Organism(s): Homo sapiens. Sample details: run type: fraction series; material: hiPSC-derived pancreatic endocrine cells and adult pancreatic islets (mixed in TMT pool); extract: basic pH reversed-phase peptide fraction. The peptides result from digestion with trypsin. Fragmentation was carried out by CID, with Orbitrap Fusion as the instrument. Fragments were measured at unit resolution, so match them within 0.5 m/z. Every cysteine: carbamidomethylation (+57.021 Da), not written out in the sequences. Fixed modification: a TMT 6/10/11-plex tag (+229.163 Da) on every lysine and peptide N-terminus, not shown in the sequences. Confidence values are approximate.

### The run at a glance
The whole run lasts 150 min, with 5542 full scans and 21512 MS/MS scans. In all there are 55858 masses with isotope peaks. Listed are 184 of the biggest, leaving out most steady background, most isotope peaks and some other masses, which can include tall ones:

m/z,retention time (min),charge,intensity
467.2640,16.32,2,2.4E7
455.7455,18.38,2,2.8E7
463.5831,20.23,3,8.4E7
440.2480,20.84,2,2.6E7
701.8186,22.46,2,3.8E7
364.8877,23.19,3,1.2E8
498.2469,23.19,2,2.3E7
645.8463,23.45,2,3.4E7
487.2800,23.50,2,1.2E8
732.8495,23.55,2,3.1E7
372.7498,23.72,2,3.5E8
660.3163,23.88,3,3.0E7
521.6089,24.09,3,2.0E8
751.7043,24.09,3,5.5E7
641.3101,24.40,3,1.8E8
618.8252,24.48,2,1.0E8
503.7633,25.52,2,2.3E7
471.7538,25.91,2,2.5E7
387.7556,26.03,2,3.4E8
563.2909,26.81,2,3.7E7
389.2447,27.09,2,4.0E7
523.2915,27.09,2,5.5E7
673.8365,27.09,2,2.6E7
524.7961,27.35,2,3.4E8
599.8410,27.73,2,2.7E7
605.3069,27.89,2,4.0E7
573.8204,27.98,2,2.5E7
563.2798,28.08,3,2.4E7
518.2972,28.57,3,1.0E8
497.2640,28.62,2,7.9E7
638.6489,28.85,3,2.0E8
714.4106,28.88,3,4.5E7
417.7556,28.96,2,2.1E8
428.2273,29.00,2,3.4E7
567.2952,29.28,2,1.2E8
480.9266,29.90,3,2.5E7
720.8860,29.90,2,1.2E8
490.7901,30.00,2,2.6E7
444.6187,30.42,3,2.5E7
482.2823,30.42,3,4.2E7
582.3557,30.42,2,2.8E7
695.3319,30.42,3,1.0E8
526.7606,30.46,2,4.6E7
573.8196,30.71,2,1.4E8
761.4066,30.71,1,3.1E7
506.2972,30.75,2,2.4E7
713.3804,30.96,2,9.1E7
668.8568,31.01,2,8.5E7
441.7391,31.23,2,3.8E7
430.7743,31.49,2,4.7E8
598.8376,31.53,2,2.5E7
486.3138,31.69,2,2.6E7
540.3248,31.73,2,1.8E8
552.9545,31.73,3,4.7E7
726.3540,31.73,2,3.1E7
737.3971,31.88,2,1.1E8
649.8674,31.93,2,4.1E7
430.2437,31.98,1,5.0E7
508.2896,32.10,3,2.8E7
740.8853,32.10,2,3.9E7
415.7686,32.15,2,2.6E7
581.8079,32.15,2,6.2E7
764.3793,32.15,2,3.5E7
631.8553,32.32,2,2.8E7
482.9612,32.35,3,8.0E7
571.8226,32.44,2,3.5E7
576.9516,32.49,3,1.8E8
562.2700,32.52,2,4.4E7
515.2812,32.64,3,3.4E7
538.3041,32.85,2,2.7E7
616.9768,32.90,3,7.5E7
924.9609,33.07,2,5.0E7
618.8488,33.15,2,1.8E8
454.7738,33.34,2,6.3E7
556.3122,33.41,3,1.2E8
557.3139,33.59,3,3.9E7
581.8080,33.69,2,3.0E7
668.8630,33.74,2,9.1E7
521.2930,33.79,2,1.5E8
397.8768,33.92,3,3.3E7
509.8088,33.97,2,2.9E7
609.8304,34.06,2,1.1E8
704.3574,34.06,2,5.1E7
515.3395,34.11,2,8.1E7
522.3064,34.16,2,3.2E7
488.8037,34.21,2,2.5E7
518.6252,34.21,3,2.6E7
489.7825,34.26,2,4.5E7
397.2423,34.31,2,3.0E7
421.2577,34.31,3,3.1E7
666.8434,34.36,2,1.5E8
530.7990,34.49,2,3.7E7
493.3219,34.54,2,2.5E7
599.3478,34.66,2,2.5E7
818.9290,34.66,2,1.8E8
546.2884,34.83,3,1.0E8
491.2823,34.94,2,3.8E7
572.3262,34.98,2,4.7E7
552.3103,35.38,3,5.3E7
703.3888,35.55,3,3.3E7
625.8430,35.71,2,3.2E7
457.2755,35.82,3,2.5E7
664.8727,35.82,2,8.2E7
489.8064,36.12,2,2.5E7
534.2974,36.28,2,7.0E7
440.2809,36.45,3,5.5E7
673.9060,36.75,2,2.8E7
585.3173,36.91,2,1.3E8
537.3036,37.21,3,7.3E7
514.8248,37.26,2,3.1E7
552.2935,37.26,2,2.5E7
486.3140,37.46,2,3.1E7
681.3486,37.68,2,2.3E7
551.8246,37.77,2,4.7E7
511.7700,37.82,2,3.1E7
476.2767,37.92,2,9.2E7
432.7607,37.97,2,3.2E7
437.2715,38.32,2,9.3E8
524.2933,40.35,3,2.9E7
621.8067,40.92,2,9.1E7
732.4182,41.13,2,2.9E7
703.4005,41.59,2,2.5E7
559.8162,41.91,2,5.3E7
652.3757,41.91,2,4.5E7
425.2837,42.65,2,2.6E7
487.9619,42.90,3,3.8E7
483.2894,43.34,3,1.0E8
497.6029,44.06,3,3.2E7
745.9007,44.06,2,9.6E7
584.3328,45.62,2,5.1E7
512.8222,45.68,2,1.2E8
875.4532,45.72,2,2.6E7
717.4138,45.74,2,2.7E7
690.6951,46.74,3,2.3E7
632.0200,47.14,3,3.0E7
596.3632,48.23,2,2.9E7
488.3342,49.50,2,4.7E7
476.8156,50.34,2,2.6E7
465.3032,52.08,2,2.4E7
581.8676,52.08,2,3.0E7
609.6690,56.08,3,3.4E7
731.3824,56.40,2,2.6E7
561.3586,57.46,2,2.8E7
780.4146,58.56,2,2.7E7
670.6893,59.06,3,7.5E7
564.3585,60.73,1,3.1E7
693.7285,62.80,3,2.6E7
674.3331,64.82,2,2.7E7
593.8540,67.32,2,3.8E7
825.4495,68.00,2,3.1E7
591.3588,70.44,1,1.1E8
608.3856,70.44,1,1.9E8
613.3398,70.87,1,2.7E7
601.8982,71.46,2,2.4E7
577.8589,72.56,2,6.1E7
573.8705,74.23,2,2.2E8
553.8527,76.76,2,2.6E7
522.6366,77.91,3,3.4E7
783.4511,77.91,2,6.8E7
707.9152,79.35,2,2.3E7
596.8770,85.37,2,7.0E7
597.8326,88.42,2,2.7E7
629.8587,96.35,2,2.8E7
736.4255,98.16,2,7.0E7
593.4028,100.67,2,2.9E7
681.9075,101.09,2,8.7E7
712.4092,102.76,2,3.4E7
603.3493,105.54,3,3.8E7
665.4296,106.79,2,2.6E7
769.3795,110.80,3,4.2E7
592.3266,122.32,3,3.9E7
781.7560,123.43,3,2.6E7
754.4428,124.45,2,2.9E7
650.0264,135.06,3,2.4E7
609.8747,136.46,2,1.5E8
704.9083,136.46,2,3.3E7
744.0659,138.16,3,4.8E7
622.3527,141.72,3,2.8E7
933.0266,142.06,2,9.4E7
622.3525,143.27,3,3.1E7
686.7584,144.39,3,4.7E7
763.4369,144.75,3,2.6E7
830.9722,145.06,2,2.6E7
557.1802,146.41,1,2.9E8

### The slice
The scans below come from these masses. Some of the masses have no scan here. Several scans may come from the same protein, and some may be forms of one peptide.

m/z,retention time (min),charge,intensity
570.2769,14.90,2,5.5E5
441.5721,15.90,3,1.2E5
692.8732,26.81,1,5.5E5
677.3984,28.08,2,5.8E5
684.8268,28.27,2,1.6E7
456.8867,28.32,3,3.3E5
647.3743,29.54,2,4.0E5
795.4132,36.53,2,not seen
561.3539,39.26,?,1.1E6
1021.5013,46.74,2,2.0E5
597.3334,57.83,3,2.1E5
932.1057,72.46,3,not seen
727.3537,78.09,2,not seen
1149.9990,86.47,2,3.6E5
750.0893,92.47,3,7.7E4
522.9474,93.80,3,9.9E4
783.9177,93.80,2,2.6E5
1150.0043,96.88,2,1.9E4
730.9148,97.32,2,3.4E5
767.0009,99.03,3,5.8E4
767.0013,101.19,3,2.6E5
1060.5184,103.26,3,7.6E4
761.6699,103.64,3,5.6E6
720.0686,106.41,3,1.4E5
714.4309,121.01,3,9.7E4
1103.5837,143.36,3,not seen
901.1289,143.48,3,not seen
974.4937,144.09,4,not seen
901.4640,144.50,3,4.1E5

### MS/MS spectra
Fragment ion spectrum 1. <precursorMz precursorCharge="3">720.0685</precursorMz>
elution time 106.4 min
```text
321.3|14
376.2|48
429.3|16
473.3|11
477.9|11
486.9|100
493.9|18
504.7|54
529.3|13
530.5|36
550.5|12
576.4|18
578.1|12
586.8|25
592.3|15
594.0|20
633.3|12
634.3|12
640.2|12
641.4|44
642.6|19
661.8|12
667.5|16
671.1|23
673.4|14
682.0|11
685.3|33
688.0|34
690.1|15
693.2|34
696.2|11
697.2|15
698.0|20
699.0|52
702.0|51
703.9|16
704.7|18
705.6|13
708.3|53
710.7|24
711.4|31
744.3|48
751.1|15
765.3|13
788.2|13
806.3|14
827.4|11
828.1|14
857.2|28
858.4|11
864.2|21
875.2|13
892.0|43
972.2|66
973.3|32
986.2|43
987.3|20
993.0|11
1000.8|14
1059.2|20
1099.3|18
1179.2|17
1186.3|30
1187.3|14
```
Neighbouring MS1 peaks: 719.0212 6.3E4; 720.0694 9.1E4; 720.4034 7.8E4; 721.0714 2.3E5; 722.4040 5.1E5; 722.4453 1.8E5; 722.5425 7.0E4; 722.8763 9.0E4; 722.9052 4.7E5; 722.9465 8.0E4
Best candidate: AVESGALELSPSFHQK (prob. 99%)
Source protein: Valine--tRNA ligase, mitochondrial (VARS2, Q5ST30)
Labelled peaks:
* 376.2 = y_1
* 493.9 = b_8++
* 529.3 = b_3
* 550.5 = b_9++
* 586.8 = y_8++
* 594.0 = b_10++
* 633.3 = b_11-H2O++
* 641.4 = y_3
* 673.4 = b_5
* 708.3 = y_10++
* 744.3 = b_6
* 788.2 = y_4
* 828.1 = b_14++
* 857.2 = b_7
* 858.4 = b_7 isotope
* 875.2 = y_5
* 892.0 = b_15++
* 972.2 = y_6
* 973.3 = y_6 isotope
* 986.2 = b_8
* 987.3 = b_8 isotope
* 1059.2 = y_7
* 1099.3 = b_9
* 1186.3 = b_10
* 1187.3 = b_10 isotope

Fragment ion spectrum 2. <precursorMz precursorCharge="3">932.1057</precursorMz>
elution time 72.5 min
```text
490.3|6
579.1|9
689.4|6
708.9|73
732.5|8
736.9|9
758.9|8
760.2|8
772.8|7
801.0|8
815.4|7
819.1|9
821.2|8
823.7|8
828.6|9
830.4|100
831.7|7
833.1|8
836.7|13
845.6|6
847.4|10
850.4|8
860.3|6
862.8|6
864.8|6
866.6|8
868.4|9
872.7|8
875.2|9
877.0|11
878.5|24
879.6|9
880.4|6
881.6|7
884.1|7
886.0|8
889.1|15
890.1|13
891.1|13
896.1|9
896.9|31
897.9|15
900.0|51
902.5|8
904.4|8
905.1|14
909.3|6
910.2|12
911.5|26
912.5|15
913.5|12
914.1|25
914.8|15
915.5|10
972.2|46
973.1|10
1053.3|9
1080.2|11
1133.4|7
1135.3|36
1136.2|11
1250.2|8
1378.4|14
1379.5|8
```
Best candidate: RGAPEGTVCGSDGADYPGECQLLR (prob. 90%)
Source protein: Agrin (AGRN, O00468)
Labelled peaks:
* 579.1 = b_9++
* 708.9 = b_12++
* 772.8 = b_14++
* 819.1 = y_15++
* 821.2 = b_15-H2O++
* 830.4 = b_15++
* 875.2 = y_7
* 972.2 = y_8
* 973.1 = y_8 isotope
* 1053.3 = b_19++
* 1133.4 = b_20++
* 1135.3 = y_9
* 1136.2 = y_9 isotope
* 1250.2 = y_10
* 1378.4 = y_12
* 1379.5 = y_12 isotope

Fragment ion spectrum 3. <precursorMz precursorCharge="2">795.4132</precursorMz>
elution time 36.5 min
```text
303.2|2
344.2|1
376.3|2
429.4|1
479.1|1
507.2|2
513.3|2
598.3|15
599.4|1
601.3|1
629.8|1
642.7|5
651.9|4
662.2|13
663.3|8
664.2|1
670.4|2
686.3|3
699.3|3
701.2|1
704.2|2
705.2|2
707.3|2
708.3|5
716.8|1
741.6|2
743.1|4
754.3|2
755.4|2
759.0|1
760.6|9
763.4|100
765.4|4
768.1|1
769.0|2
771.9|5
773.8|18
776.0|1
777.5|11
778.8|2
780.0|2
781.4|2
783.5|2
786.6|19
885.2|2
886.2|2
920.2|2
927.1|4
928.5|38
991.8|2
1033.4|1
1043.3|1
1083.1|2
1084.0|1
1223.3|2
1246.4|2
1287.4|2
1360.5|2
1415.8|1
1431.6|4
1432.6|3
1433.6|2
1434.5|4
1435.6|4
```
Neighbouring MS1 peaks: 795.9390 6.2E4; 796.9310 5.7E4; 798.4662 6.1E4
Best candidate: AM[Oxidation]VDPAQTVEQR (prob. 99%)
Source protein: Carnitine O-palmitoyltransferase 1, liver isoform (CPT1A, P50416)
Labelled peaks:
* 303.2 = y_2
* 662.2 = b_4
* 741.6 = b_5-H2O
* 760.6 = y_6
* 786.6 = prec-H2O++
* 928.5 = y_8

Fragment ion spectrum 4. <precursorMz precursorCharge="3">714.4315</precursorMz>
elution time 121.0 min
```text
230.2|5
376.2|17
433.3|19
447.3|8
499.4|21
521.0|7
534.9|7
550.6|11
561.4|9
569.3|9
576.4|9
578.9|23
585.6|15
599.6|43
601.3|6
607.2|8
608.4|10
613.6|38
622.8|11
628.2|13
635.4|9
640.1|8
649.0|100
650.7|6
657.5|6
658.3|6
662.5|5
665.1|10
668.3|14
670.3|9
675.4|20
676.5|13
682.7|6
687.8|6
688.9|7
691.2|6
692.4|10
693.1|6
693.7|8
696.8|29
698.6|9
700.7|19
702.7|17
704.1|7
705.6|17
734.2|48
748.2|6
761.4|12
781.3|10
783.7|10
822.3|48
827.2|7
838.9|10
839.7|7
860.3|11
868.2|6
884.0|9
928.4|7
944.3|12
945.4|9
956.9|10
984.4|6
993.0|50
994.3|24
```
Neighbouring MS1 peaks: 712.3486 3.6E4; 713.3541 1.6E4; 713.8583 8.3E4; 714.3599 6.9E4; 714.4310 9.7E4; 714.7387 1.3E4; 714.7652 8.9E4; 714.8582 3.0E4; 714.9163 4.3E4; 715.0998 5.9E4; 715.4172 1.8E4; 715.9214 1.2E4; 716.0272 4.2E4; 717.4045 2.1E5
Best candidate: GPDVKLEGPDVSLK (prob. 99%)
Source protein: Neuroblast differentiation-associated protein AHNAK (AHNAK, Q09666)
Labelled peaks:
* 376.2 = y_1
* 499.4 = b_3
* 534.9 = b_6++
* 576.4 = y_3
* 599.6 = b_7++
* 628.2 = b_8++
* 657.5 = y_4-H2O
* 658.3 = y_4-NH3
* 675.4 = y_4
* 734.2 = b_10++
* 783.7 = b_11++
* 822.3 = y_11++
* 827.2 = b_12++

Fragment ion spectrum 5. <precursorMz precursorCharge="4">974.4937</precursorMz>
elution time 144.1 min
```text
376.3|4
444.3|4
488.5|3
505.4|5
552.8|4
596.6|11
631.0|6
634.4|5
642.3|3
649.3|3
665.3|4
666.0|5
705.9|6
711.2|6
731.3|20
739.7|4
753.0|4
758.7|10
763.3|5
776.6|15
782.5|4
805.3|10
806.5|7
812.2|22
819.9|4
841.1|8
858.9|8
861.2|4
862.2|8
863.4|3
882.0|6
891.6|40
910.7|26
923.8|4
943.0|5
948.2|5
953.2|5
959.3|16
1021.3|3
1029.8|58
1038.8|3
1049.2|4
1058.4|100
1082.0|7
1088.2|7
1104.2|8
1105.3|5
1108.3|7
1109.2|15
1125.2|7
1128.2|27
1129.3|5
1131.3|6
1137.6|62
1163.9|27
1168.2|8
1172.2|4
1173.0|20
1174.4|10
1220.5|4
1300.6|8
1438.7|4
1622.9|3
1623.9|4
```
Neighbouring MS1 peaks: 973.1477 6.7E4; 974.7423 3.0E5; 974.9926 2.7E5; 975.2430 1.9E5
Best candidate: VDPTYGLESSCIAGTGPDEPEKLEGAEEEK (prob. 99%)
Source protein: SWI/SNF complex subunit SMARCC1 (SMARCC1, Q92922)
Labelled peaks:
* 376.3 = y_1
* 444.3 = b_2
* 505.4 = y_2
* 642.3 = b_4
* 758.7 = y_17+++
* 763.3 = y_4
* 805.3 = b_5
* 806.5 = b_5 isotope
* 858.9 = y_11++
* 862.2 = b_6
* 863.4 = b_6 isotope
* 882.0 = b_15-H2O++
* 891.6 = y_6
* 910.7 = b_16-H2O++ or b_16-NH3++
* 1029.8 = y_14++
* 1058.4 = y_15++
* 1104.2 = b_8
* 1105.3 = b_8 isotope
* 1128.2 = y_17-H2O++ or y_17-NH3++
* 1137.6 = y_17++
* 1163.9 = y_18-NH3++ or y_18-H2O++
* 1173.0 = y_18++
* 1174.4 = b_9-NH3

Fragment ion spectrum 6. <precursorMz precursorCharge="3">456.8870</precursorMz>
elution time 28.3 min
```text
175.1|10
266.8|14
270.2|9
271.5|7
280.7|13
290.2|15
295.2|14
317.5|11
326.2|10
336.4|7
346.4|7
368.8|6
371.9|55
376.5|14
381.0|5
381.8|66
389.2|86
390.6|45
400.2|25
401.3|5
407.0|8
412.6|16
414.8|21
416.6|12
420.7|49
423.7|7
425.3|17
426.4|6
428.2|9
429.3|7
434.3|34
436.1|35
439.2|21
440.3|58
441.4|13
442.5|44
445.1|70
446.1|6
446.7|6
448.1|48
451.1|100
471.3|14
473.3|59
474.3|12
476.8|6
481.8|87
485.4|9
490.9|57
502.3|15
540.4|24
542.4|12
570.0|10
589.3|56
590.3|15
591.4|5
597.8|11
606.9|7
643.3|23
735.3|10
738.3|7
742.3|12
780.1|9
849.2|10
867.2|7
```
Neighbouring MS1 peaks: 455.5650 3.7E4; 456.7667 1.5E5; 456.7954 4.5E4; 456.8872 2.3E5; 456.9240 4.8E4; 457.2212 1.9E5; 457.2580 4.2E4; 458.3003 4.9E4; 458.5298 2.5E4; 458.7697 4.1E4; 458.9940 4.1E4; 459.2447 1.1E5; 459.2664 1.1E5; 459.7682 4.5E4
Best candidate: CCTESLVN[Deamidated]R (prob. 99%)
Source protein: Albumin (ALB, P02768)
Labelled peaks:
* 175.1 = y_1
* 290.2 = y_2
* 295.2 = y_5++
* 381.8 = b_4-H2O++
* 389.2 = y_3
* 390.6 = b_4++
* 425.3 = b_5-H2O++
* 434.3 = b_5++
* 451.1 = prec-H2O+++
* 502.3 = y_4
* 540.4 = b_7++
* 589.3 = y_5
* 590.3 = y_5 isotope
* 597.8 = b_8++
* 867.2 = b_5

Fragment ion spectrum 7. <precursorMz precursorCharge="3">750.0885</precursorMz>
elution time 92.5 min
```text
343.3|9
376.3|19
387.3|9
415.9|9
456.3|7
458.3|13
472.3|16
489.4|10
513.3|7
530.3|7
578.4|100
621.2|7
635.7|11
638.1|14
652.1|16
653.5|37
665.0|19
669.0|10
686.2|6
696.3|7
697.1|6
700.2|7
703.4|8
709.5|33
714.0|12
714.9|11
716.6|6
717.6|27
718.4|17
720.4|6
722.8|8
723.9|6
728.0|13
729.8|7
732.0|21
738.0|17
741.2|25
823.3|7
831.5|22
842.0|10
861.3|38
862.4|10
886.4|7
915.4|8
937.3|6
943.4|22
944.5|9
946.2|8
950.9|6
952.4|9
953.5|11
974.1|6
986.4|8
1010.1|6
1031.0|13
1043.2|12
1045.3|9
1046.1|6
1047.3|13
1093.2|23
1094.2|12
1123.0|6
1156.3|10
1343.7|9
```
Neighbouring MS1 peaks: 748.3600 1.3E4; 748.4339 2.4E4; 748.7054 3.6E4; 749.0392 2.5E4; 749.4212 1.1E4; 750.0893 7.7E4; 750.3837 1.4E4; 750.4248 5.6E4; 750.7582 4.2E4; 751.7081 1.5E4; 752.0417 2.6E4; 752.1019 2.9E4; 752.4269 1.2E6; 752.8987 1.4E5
Best candidate: KGEGLPN[Deamidated]FDNNNIK (prob. 98%)
Source protein: DnaJ homolog subfamily B member 11 (DNAJB11, Q9UBS4)
Labelled peaks:
* 376.3 = y_1
* 387.3 = b_3++
* 415.9 = b_4++
* 472.3 = b_5++ or y_2-NH3
* 489.4 = y_2
* 578.4 = b_7++
* 652.1 = b_8++
* 653.5 = y_9++
* 709.5 = b_9++
* 717.6 = y_4
* 831.5 = y_5 or y_13++
* 937.3 = b_13++
* 943.4 = b_5
* 944.5 = b_5 isotope

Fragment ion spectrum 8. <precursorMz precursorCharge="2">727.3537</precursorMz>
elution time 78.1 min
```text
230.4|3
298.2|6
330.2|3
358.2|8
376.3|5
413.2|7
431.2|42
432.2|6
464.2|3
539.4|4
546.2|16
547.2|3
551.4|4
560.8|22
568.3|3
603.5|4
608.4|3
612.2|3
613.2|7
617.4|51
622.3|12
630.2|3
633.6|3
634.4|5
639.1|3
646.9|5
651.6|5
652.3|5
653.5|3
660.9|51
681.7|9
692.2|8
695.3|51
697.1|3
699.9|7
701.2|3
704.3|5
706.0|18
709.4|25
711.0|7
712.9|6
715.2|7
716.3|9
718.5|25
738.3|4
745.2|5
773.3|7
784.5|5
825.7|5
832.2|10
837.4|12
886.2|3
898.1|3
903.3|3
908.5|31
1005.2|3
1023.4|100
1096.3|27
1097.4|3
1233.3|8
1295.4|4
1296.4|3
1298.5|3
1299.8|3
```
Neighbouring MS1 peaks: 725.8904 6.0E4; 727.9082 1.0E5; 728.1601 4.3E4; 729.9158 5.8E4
Best candidate: SFSASQADPLSD (prob. 99%)
Source protein: Pro-glucagon (GCG, P01275)
Labelled peaks:
* 413.2 = y_4-H2O
* 431.2 = y_4
* 432.2 = y_4 isotope
* 464.2 = b_2
* 546.2 = y_5
* 547.2 = y_5 isotope
* 551.4 = b_3
* 617.4 = y_6
* 622.3 = b_4
* 709.4 = b_5
* 718.5 = prec-H2O++
* 832.2 = y_8
* 837.4 = b_6
* 903.3 = y_9
* 908.5 = b_7
* 1023.4 = b_8

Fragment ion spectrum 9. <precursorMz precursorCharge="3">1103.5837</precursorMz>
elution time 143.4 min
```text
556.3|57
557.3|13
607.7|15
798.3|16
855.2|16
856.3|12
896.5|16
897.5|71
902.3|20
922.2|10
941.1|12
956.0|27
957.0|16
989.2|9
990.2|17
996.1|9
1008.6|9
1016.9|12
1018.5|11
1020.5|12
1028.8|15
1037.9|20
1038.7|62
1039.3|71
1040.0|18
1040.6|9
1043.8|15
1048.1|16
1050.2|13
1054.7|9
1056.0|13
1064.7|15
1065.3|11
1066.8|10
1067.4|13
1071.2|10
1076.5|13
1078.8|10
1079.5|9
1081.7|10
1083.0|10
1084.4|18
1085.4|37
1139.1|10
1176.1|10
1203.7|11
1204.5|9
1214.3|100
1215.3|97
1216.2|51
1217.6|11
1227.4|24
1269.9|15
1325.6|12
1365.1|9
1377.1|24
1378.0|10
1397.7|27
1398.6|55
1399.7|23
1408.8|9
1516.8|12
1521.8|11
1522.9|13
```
Best candidate: NLVPTTPGESTAPAQVSTLPQSPAALSSSNR selected as M+1 (prob. 30%); else N[Deamidated]LVPTTPGESTAPAQVSTLPQSPAALSSSNR (prob. 10%); else another sequence or form (prob. 60%)
Source protein: Isoform 3 of Zinc finger CCCH-type antiviral protein 1 (ZC3HAV1, Q7Z2W4-3), if the peptide is right
Labelled peaks for the first candidate:
* 556.3 = b_3
* 557.3 = b_3 isotope
* 607.7 = y_12++
* 855.2 = b_6
* 897.5 = b_16++
* 902.3 = y_9
* 956.0 = y_19++
* 989.2 = y_10
* 1038.7 = b_19-H2O++
* 1085.4 = y_22++
* 1203.7 = b_22++
* 1214.3 = y_12
* 1215.3 = y_12 isotope
* 1227.4 = y_25++
* 1397.7 = b_12

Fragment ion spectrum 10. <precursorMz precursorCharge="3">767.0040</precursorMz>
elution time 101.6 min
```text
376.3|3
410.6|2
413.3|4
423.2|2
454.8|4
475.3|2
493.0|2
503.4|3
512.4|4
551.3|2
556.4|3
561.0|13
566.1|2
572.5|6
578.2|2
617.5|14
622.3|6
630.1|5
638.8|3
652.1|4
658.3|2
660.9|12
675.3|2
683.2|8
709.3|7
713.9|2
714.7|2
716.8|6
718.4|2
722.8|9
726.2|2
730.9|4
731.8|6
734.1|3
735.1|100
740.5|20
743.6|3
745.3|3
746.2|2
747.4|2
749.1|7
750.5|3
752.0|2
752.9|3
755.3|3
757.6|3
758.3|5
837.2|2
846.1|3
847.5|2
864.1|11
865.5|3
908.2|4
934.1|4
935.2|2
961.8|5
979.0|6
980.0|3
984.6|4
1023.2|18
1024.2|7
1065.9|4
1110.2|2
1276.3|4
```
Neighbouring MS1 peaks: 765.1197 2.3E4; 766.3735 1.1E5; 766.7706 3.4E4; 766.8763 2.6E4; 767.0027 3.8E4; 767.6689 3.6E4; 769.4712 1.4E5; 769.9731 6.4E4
Compared with scan 8, the neutral mass is about 845.30 Da heavier. Recurring here: that scan's b_4, b_6, b_7 and b_8. Shifted by that mass: that scan's y_4 to 1276.3 (y_11 here).
Best candidate: SFSASQADPLSDPDQM[Oxidation]NED (prob. 85%); else SFSASQADPLSDP[Oxidation]DQMNED (prob. 10%)
Localization is not certain.
Source protein: Pro-glucagon (GCG, P01275)
Labelled peaks for the first candidate:
* 561.0 = b_9++
* 617.5 = b_10++
* 622.3 = b_4
* 652.1 = y_5
* 660.9 = b_11++
* 749.1 = y_6-H2O
* 837.2 = b_6
* 846.1 = y_7-H2O
* 864.1 = y_7
* 908.2 = b_7
* 979.0 = y_8
* 980.0 = y_8 isotope
* 1023.2 = b_8
* 1024.2 = b_8 isotope
* 1276.3 = y_11

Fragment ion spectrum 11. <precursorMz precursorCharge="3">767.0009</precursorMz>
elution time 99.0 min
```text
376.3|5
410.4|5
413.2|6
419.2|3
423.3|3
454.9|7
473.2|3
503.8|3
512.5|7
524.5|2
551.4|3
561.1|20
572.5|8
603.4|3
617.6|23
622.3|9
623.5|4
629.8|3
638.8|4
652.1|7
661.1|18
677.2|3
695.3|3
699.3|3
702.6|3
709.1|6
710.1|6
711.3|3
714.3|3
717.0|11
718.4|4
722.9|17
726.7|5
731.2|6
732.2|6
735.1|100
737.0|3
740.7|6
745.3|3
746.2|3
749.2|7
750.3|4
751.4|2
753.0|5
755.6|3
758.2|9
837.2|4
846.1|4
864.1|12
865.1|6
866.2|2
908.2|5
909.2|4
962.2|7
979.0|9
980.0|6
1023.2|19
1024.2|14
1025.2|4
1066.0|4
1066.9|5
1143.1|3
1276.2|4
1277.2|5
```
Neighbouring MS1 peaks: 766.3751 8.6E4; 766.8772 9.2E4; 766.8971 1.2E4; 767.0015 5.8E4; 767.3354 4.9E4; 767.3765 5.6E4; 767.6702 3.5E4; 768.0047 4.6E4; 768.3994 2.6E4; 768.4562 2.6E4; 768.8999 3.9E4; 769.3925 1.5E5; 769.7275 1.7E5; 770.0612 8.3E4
Same precursor as scan 10, but 3 min earlier. The peaks in common include that scan's b_8, b_9++, b_10++, b_11++, y_5, y_7, y_8 and y_11.
Best candidate: SFSASQADPLSDPDQM[Oxidation]NED (prob. 90%); else SFSASQADPLSDP[Oxidation]DQMNED (prob. 5%)
Localization is not certain.
Source protein: Pro-glucagon (GCG, P01275)
Labelled peaks for the first candidate:
* 561.1 = b_9++
* 617.6 = b_10++
* 622.3 = b_4
* 623.5 = b_4 isotope
* 652.1 = y_5
* 661.1 = b_11++
* 758.2 = b_13-H2O++ or b_13-NH3++
* 837.2 = b_6
* 846.1 = y_7-H2O
* 864.1 = y_7
* 865.1 = y_7 isotope
* 908.2 = b_7
* 909.2 = b_7 isotope
* 979.0 = y_8
* 980.0 = y_8 isotope
* 1023.2 = b_8
* 1024.2 = b_8 isotope
* 1276.2 = y_11

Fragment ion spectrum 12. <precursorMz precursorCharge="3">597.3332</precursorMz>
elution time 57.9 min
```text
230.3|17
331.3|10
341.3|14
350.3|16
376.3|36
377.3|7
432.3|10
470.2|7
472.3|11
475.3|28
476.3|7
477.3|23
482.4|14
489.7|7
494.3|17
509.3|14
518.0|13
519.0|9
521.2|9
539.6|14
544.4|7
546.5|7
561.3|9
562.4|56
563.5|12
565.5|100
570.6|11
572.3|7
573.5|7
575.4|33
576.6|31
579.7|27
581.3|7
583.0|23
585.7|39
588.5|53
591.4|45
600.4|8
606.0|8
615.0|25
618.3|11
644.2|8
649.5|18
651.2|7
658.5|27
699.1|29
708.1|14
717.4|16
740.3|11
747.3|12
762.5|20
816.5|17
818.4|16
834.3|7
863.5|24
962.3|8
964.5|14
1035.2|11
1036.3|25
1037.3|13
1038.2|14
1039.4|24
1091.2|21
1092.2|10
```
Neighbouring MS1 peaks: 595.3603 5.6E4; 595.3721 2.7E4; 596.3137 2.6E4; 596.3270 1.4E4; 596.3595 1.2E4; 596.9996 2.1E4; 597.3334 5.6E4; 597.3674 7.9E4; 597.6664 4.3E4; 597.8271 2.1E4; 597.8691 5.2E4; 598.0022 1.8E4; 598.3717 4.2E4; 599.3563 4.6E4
Best candidate: IEQFSQEHSVK (prob. 99%)
Source protein: CWF19-like protein 2 (CWF19L2, Q2TBE0)
Labelled peaks:
* 350.3 = y_4++
* 376.3 = y_1
* 377.3 = y_1 isotope
* 472.3 = b_2
* 475.3 = y_2
* 476.3 = y_2 isotope
* 544.4 = y_3-H2O
* 546.5 = b_7++
* 562.4 = y_3
* 563.5 = y_3 isotope
* 572.3 = a_3
* 591.4 = prec-H2O+++
* 600.4 = b_3
* 615.0 = b_8++
* 649.5 = b_9-H2O++
* 658.5 = b_9++
* 708.1 = b_10++
* 747.3 = b_4
* 834.3 = b_5

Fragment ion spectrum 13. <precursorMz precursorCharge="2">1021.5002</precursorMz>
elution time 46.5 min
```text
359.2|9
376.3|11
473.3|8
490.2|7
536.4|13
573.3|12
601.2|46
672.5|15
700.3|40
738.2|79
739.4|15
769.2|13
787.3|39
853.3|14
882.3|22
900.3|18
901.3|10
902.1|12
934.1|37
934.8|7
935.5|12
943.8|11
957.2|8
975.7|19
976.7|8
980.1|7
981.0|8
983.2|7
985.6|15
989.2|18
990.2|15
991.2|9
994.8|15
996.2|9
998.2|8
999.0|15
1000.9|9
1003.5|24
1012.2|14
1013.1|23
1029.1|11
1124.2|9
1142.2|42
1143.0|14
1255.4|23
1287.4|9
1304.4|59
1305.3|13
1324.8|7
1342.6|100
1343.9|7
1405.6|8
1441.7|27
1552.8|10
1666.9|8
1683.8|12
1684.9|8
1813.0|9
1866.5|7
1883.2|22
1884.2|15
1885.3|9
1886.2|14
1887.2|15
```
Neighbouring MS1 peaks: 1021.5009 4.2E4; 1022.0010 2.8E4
Best candidate: ENQVSIECDTTCK (prob. 99%)
Source protein: NF-X1-type zinc finger protein NFXL1 (NFXL1, Q6ZNB6)
Labelled peaks:
* 359.2 = b_1 or y_1-NH3
* 376.3 = y_1
* 473.3 = b_2
* 573.3 = a_3
* 601.2 = b_3
* 700.3 = b_4
* 738.2 = y_4
* 739.4 = y_4 isotope
* 769.2 = b_5-H2O
* 787.3 = b_5
* 853.3 = y_5
* 882.3 = b_6-H2O
* 900.3 = b_6
* 901.3 = b_6 isotope
* 996.2 = y_6-NH3
* 1029.1 = b_7
* 1124.2 = y_7-H2O
* 1142.2 = y_7
* 1143.0 = y_7 isotope
* 1255.4 = y_8
* 1287.4 = b_9-NH3
* 1304.4 = b_9
* 1305.3 = b_9 isotope
* 1342.6 = y_9
* 1405.6 = b_10
* 1441.7 = y_10
* 1683.8 = y_12
* 1684.9 = y_12 isotope

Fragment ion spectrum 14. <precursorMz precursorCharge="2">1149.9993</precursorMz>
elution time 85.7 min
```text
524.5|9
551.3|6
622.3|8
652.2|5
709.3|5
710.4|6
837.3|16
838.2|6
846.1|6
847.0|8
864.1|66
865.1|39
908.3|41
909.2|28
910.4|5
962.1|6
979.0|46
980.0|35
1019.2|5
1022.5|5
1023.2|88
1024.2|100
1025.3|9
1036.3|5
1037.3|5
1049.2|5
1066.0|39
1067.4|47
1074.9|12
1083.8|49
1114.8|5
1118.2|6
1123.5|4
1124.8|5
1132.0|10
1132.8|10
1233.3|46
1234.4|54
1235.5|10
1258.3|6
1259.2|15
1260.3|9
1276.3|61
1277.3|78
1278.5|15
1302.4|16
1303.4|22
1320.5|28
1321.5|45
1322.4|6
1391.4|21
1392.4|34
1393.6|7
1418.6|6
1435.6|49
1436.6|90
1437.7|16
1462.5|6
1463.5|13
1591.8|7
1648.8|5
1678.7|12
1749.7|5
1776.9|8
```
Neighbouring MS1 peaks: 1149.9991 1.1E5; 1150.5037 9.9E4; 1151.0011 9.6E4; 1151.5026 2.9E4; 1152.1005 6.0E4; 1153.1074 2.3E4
Same neutral mass as scan 11, at another charge, but 13 min earlier. The peaks in common include that scan's b_4, b_6, b_7, b_8, y_5, y_7, y_8 and y_11.
Best candidate: SFSASQADPLSDPDQM[Oxidation]NED (prob. 85%); else SFSASQADPLSDP[Oxidation]DQMNED (prob. 10%)
Localization is not certain.
Source protein: Pro-glucagon (GCG, P01275)
Labelled peaks for the first candidate:
* 551.3 = b_3
* 622.3 = b_4
* 652.2 = y_5
* 709.3 = b_5
* 837.3 = b_6
* 838.2 = b_6 isotope
* 846.1 = y_7-H2O
* 847.0 = y_7-NH3
* 864.1 = y_7
* 865.1 = y_7 isotope
* 908.3 = b_7
* 909.2 = b_7 isotope
* 962.1 = y_8-NH3
* 979.0 = y_8
* 980.0 = y_8 isotope
* 1023.2 = b_8
* 1049.2 = y_9-NH3
* 1066.0 = y_9
* 1233.3 = b_10
* 1258.3 = y_11-H2O
* 1259.2 = y_11-NH3
* 1260.3 = y_11-NH3 isotope
* 1276.3 = y_11
* 1302.4 = b_11-H2O
* 1303.4 = b_11-NH3
* 1320.5 = b_11
* 1391.4 = y_12
* 1418.6 = b_12-NH3
* 1435.6 = b_12
* 1462.5 = y_13

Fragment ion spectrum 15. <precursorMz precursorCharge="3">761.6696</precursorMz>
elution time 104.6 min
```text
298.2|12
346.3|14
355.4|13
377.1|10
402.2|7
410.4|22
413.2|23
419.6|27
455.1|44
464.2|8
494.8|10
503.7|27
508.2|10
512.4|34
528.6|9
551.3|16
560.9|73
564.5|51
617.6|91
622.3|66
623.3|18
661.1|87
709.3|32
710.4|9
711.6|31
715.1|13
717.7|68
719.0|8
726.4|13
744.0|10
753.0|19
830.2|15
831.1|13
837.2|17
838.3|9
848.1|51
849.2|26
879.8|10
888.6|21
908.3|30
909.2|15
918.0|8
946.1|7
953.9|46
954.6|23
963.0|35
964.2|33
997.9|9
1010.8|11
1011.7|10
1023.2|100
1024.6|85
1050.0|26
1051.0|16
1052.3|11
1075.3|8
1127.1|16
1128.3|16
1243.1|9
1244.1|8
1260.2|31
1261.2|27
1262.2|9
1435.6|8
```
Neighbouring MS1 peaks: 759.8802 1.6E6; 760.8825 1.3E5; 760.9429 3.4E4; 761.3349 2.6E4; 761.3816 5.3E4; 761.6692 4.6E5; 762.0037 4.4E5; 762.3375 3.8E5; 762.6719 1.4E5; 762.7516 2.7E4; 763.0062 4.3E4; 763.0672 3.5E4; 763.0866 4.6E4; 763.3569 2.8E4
Relative to scan 11, the neutral mass is about 15.99 Da lighter. Recurring here: scan 11's b_4, b_6, b_7, b_8, b_9++, b_10++ and b_11++. Shifted by that mass: scan 11's y_7 to 848.1, y_8 to 963.0, y_11 to 1260.2.
Best candidate: SFSASQADPLSDPDQMNED (prob. 99%)
Source protein: Pro-glucagon (GCG, P01275)
Labelled peaks:
* 377.1 = y_3
* 464.2 = b_2
* 508.2 = y_4
* 560.9 = b_9++
* 617.6 = b_10++
* 622.3 = b_4
* 623.3 = b_4 isotope
* 661.1 = b_11++
* 709.3 = b_5 or b_12-H2O++
* 830.2 = y_7-H2O
* 837.2 = b_6
* 838.3 = b_6 isotope
* 848.1 = y_7
* 849.2 = y_7 isotope
* 888.6 = b_15++
* 908.3 = b_7
* 909.2 = b_7 isotope
* 946.1 = y_8-NH3
* 953.9 = b_16++
* 963.0 = y_8
* 1010.8 = b_17++
* 1023.2 = b_8
* 1050.0 = y_9
* 1051.0 = y_9 isotope
* 1075.3 = b_18++
* 1260.2 = y_11
* 1261.2 = y_11 isotope
* 1435.6 = b_12

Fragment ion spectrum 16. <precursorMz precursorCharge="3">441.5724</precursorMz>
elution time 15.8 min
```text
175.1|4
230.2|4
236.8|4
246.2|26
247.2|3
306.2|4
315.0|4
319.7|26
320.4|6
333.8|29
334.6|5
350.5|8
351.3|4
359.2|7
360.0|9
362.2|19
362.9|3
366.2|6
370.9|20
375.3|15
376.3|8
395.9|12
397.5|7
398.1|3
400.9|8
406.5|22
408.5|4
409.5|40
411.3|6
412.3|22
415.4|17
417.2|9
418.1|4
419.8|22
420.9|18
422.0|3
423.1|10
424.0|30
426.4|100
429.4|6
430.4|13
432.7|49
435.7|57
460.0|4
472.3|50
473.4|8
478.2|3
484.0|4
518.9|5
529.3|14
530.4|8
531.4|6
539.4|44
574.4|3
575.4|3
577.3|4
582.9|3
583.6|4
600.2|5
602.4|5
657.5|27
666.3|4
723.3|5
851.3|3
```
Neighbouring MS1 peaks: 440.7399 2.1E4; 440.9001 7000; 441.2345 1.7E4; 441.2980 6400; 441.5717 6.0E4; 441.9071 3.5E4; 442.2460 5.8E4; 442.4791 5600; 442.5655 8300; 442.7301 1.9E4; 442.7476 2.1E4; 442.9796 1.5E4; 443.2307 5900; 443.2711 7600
Best candidate: ELGHGQPEAR (prob. 99%)
Source protein: Histone deacetylase 7 (HDAC7, Q8WUI4)
Labelled peaks:
* 175.1 = y_1
* 246.2 = y_2
* 333.8 = b_4++
* 359.2 = b_1
* 362.2 = b_5++
* 375.3 = y_3
* 417.2 = y_8-H2O++ or b_6-H2O++
* 426.4 = y_8++ or b_6++
* 435.7 = prec-H2O+++
* 472.3 = y_4 or b_2
* 529.3 = b_3
* 539.4 = b_8++
* 600.2 = y_5
* 657.5 = y_6
* 666.3 = b_4
* 723.3 = b_5

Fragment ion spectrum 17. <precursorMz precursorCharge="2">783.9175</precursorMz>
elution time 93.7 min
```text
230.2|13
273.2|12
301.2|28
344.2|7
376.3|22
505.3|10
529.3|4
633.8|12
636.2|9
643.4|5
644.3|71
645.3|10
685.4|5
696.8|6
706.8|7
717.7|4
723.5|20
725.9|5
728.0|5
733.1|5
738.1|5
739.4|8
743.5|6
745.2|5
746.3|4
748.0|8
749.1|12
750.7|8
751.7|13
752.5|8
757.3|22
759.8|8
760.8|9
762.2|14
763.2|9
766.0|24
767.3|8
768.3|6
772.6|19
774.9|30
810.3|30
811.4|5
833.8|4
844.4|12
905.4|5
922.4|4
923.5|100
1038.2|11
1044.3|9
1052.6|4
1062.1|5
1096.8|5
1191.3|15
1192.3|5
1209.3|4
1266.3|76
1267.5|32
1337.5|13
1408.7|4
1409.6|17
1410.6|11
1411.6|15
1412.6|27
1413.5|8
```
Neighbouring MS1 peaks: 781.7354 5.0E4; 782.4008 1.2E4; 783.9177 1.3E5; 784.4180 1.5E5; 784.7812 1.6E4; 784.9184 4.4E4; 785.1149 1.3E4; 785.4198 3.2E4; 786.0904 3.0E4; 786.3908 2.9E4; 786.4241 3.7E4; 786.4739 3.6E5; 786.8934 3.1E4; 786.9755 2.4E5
Best candidate: APMDISSMEK (prob. 99%)
Source protein: Chromatin remodeling regulator CECR2 (CECR2, Q9BXF3)
Labelled peaks:
* 273.2 = a_1
* 301.2 = b_1
* 376.3 = y_1
* 505.3 = y_2
* 529.3 = b_3
* 633.8 = y_9++
* 636.2 = y_3
* 644.3 = b_4
* 645.3 = b_4 isotope
* 723.5 = y_4
* 739.4 = b_5-H2O
* 757.3 = b_5
* 774.9 = prec-H2O++
* 810.3 = y_5
* 811.4 = y_5 isotope
* 844.4 = b_6
* 905.4 = y_6-H2O
* 923.5 = y_6
* 1044.3 = b_8-H2O
* 1266.3 = y_9
* 1267.5 = y_9 isotope

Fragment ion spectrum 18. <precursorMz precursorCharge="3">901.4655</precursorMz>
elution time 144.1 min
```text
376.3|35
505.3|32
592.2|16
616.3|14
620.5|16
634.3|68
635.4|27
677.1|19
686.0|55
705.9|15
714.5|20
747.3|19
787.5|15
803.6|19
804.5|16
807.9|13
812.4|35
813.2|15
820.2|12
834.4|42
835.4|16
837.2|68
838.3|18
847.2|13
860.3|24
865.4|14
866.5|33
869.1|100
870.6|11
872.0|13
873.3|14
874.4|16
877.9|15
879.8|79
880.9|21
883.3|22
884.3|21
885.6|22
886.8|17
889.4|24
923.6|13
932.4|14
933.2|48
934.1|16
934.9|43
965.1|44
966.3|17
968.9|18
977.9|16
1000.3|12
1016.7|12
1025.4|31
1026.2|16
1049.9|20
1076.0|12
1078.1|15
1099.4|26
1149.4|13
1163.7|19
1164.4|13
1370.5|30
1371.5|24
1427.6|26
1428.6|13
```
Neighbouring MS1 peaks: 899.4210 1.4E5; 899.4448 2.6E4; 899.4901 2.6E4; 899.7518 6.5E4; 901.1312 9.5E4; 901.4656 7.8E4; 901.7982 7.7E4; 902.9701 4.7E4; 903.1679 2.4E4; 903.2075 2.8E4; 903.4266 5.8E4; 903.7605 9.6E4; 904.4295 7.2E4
Best candidate: QMNMSPPP[Oxidation]GNAGPVIMSIEEK selected as M+1 (prob. 40%); else QMNM[Oxidation]SPPPGNAGPVIMSIEEK selected as M+1 (prob. 35%); else QM[Oxidation]NMSPPPGNAGPVIMSIEEK selected as M+1 (prob. 20%)
Localization is not certain.
Source protein: Polyadenylate-binding protein 2 (PABPN1, Q86U42) (or a close relative)
Labelled peaks for the first candidate:
* 376.3 = y_1
* 505.3 = y_2
* 616.3 = y_3-H2O
* 634.3 = y_3
* 635.4 = y_3 isotope
* 686.0 = b_11++
* 714.5 = b_12++
* 747.3 = y_4
* 787.5 = y_13++
* 812.4 = b_14++
* 834.4 = y_5
* 835.4 = y_5 isotope
* 869.1 = b_15++
* 934.9 = b_16++
* 968.9 = b_17-H2O++
* 977.9 = b_17++
* 1025.4 = b_18-H2O++
* 1049.9 = y_18++
* 1163.7 = b_20++ or y_20-H2O++
* 1370.5 = b_11
* 1371.5 = b_11 isotope
* 1427.6 = b_12
* 1428.6 = b_12 isotope

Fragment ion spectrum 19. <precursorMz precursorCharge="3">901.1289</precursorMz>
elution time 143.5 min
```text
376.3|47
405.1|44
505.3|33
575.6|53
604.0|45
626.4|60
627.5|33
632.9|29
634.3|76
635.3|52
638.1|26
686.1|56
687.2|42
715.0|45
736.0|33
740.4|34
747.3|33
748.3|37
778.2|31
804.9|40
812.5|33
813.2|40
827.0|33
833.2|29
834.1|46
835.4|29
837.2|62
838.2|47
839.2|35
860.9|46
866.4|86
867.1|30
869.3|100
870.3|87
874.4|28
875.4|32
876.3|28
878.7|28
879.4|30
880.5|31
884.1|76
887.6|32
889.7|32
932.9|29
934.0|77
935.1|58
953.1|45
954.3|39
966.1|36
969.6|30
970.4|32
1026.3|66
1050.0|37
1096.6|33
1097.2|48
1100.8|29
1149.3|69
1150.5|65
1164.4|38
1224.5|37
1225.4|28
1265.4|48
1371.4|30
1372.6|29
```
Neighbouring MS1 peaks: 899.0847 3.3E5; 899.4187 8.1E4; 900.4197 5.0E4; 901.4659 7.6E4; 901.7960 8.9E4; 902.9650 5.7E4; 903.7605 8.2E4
Best candidate: QM[Oxidation]NMSPPPGNAGPVIMSIEEK (prob. 45%); else QMNM[Oxidation]SPPPGNAGPVIMSIEEK (prob. 40%)
Localization is not certain.
Source protein: Polyadenylate-binding protein 2 (PABPN1, Q86U42) (or a close relative)
Labelled peaks for the first candidate:
* 376.3 = y_1
* 505.3 = y_2
* 634.3 = y_3
* 638.1 = y_9++
* 686.1 = b_11++
* 747.3 = y_4
* 812.5 = b_14++
* 834.1 = y_5
* 837.2 = b_5
* 932.9 = y_16++

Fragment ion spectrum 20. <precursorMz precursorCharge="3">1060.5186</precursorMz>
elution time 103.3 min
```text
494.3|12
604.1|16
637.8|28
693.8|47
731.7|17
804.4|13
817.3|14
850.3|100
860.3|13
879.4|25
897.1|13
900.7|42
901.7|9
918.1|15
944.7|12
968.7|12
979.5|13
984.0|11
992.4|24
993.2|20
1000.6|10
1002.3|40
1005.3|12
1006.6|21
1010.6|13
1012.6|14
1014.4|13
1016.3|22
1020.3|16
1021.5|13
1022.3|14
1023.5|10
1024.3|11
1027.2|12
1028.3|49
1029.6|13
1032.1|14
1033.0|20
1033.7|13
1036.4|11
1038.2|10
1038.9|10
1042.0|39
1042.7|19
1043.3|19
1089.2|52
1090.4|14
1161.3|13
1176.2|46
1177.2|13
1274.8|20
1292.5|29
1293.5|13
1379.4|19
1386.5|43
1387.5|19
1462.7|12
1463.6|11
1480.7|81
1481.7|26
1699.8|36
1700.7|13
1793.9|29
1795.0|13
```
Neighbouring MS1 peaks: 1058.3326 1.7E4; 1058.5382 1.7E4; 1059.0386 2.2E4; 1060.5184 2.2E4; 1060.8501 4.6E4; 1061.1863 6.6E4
Best candidate: NSVDTATSSSLSTPSEPLSPTSSLGEERN (prob. 90%)
Source protein: Glycogen [starch] synthase, muscle (GYS1, P13807)
Labelled peaks:
* 604.1 = y_5
* 693.8 = y_13++
* 804.4 = y_7
* 817.3 = b_6
* 850.3 = y_16++
* 897.1 = b_16++
* 900.7 = y_17++
* 944.7 = y_18++
* 992.4 = y_9
* 1002.3 = b_18++
* 1005.3 = b_8
* 1089.2 = y_10
* 1090.4 = y_10 isotope
* 1176.2 = y_11
* 1177.2 = y_11 isotope
* 1292.5 = b_11
* 1293.5 = b_11 isotope
* 1379.4 = b_12
* 1386.5 = y_13
* 1387.5 = y_13 isotope
* 1480.7 = b_13
* 1481.7 = b_13 isotope
* 1699.8 = y_16
* 1700.7 = y_16 isotope
* 1793.9 = b_16
* 1795.0 = b_16 isotope

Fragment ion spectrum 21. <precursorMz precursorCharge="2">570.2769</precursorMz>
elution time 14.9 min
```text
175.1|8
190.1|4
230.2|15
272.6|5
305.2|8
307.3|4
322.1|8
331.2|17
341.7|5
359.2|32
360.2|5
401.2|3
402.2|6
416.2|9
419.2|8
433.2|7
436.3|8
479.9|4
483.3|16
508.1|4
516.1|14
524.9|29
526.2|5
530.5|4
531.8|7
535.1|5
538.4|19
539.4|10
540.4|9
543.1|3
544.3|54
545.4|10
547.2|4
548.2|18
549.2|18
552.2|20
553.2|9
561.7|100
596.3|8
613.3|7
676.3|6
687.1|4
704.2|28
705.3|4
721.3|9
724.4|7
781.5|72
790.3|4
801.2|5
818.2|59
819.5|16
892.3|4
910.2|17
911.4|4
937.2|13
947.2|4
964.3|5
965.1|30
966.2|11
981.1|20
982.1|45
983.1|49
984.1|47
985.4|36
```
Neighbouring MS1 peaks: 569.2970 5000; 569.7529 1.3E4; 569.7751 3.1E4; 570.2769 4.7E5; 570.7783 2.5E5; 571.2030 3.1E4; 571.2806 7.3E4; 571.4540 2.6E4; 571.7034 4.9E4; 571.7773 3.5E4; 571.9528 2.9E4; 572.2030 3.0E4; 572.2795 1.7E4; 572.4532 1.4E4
Best candidate: EGQCNFR (prob. 99%)
Source protein: Neural cell adhesion molecule L1 (L1CAM, P32004)
Labelled peaks:
* 175.1 = y_1
* 305.2 = y_2-NH3
* 322.1 = y_2
* 331.2 = a_1
* 359.2 = b_1
* 360.2 = b_1 isotope
* 416.2 = b_2
* 419.2 = y_3-NH3
* 436.3 = y_3
* 516.1 = a_3
* 526.2 = b_3-H2O
* 544.3 = b_3
* 545.4 = b_3 isotope
* 561.7 = prec-H2O++
* 596.3 = y_4
* 676.3 = a_4
* 687.1 = b_4-NH3
* 704.2 = b_4
* 705.3 = b_4 isotope
* 724.4 = y_5
* 781.5 = y_6
* 790.3 = a_5
* 801.2 = b_5-NH3
* 818.2 = b_5
* 965.1 = b_6
* 966.2 = b_6 isotope

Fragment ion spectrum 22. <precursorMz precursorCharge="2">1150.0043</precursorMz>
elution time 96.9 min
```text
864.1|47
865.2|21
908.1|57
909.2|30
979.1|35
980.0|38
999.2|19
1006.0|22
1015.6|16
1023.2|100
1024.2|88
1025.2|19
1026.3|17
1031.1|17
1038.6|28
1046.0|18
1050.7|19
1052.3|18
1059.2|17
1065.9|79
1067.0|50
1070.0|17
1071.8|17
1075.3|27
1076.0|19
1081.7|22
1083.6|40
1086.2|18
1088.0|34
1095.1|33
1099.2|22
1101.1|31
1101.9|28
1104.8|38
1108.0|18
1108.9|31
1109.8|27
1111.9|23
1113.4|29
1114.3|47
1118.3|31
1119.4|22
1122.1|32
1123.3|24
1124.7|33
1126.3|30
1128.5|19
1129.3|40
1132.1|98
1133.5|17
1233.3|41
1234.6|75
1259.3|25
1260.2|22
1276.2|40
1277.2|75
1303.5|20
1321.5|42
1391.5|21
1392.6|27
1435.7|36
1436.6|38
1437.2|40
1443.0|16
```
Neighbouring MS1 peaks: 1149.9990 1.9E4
Best candidate: unidentified

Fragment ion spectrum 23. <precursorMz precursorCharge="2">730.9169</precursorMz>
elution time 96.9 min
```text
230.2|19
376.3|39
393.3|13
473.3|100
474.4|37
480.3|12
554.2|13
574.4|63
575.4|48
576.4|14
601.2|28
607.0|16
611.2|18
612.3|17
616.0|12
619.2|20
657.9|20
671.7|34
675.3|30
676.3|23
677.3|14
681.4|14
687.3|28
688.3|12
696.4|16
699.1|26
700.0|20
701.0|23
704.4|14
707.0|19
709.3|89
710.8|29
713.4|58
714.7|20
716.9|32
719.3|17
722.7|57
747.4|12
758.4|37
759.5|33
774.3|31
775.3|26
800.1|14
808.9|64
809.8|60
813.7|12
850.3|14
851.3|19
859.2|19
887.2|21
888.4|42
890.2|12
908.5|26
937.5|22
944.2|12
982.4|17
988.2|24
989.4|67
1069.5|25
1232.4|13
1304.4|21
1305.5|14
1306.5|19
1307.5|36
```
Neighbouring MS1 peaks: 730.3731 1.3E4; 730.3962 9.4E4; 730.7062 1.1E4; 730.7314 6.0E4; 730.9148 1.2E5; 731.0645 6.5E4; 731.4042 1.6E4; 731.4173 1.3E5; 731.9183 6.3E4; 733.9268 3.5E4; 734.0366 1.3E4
Best candidate: YSMYLTPK (prob. 99%)
Source protein: Tripartite motif-containing protein 29 (TRIM29, Q14134)
Labelled peaks:
* 376.3 = y_1
* 393.3 = b_1
* 473.3 = y_2
* 474.4 = y_2 isotope
* 480.3 = b_2
* 574.4 = y_3
* 611.2 = b_3
* 687.3 = y_4
* 688.3 = y_4 isotope
* 774.3 = b_4
* 850.3 = y_5

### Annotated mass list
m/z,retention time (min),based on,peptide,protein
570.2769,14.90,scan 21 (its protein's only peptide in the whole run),EGQCNFR,L1CAM (rests on one peptide)
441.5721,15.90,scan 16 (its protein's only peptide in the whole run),ELGHGQPEAR,HDAC7 (rests on one peptide)
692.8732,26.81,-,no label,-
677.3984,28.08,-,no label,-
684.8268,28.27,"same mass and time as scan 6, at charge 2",CCTESLVN[Deamidated]R,ALB
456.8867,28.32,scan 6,CCTESLVN[Deamidated]R,ALB
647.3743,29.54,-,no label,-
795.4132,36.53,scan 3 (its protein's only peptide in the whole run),AM[Oxidation]VDPAQTVEQR,CPT1A (rests on one peptide)
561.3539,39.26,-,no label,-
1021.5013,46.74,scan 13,ENQVSIECDTTCK,NFXL1
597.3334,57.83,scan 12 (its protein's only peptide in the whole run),IEQFSQEHSVK,CWF19L2 (rests on one peptide)
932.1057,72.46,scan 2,RGAPEGTVCGSDGADYPGECQLLR,AGRN
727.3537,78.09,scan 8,SFSASQADPLSD,GCG
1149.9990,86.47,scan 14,SFSASQADPLSDPDQM[Oxidation]NED (site uncertain),GCG
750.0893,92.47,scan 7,KGEGLPN[Deamidated]FDNNNIK,DNAJB11
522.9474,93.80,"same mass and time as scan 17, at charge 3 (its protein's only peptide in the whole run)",APMDISSMEK,CECR2 (rests on one peptide)
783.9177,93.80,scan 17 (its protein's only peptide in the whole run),APMDISSMEK,CECR2 (rests on one peptide)
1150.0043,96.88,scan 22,no label,-
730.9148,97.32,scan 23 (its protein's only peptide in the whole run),YSMYLTPK,TRIM29 (rests on one peptide)
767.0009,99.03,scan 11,SFSASQADPLSDPDQM[Oxidation]NED (site uncertain),GCG
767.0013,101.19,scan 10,SFSASQADPLSDPDQM[Oxidation]NED (site uncertain),GCG
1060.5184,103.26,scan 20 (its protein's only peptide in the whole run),NSVDTATSSSLSTPSEPLSPTSSLGEERN,GYS1 (rests on one peptide)
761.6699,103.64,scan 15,SFSASQADPLSDPDQMNED,GCG
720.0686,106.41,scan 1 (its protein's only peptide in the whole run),AVESGALELSPSFHQK,VARS2 (rests on one peptide)
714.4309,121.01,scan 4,GPDVKLEGPDVSLK,AHNAK
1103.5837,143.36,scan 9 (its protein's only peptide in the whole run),NLVPTTPGESTAPAQVSTLPQSPAALSSSNR selected as M+1 (only a guess),"ZC3HAV1, if the peptide is right (rests on one peptide)"
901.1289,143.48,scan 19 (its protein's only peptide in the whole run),QM[Oxidation]NMSPPPGNAGPVIMSIEEK (site uncertain),PABPN1 (or a close relative) (rests on one peptide)
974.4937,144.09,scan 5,VDPTYGLESSCIAGTGPDEPEKLEGAEEEK,SMARCC1
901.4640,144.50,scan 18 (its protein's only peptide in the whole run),QMNMSPPP[Oxidation]GNAGPVIMSIEEK selected as M+1 (site uncertain),PABPN1 (or a close relative) (rests on one peptide)

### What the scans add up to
- Scans 8, 10, 11, 14 and 15: 2 peptides of Pro-glucagon (GCG, P01275). These scans cover residues 32-50 of its 180 residues.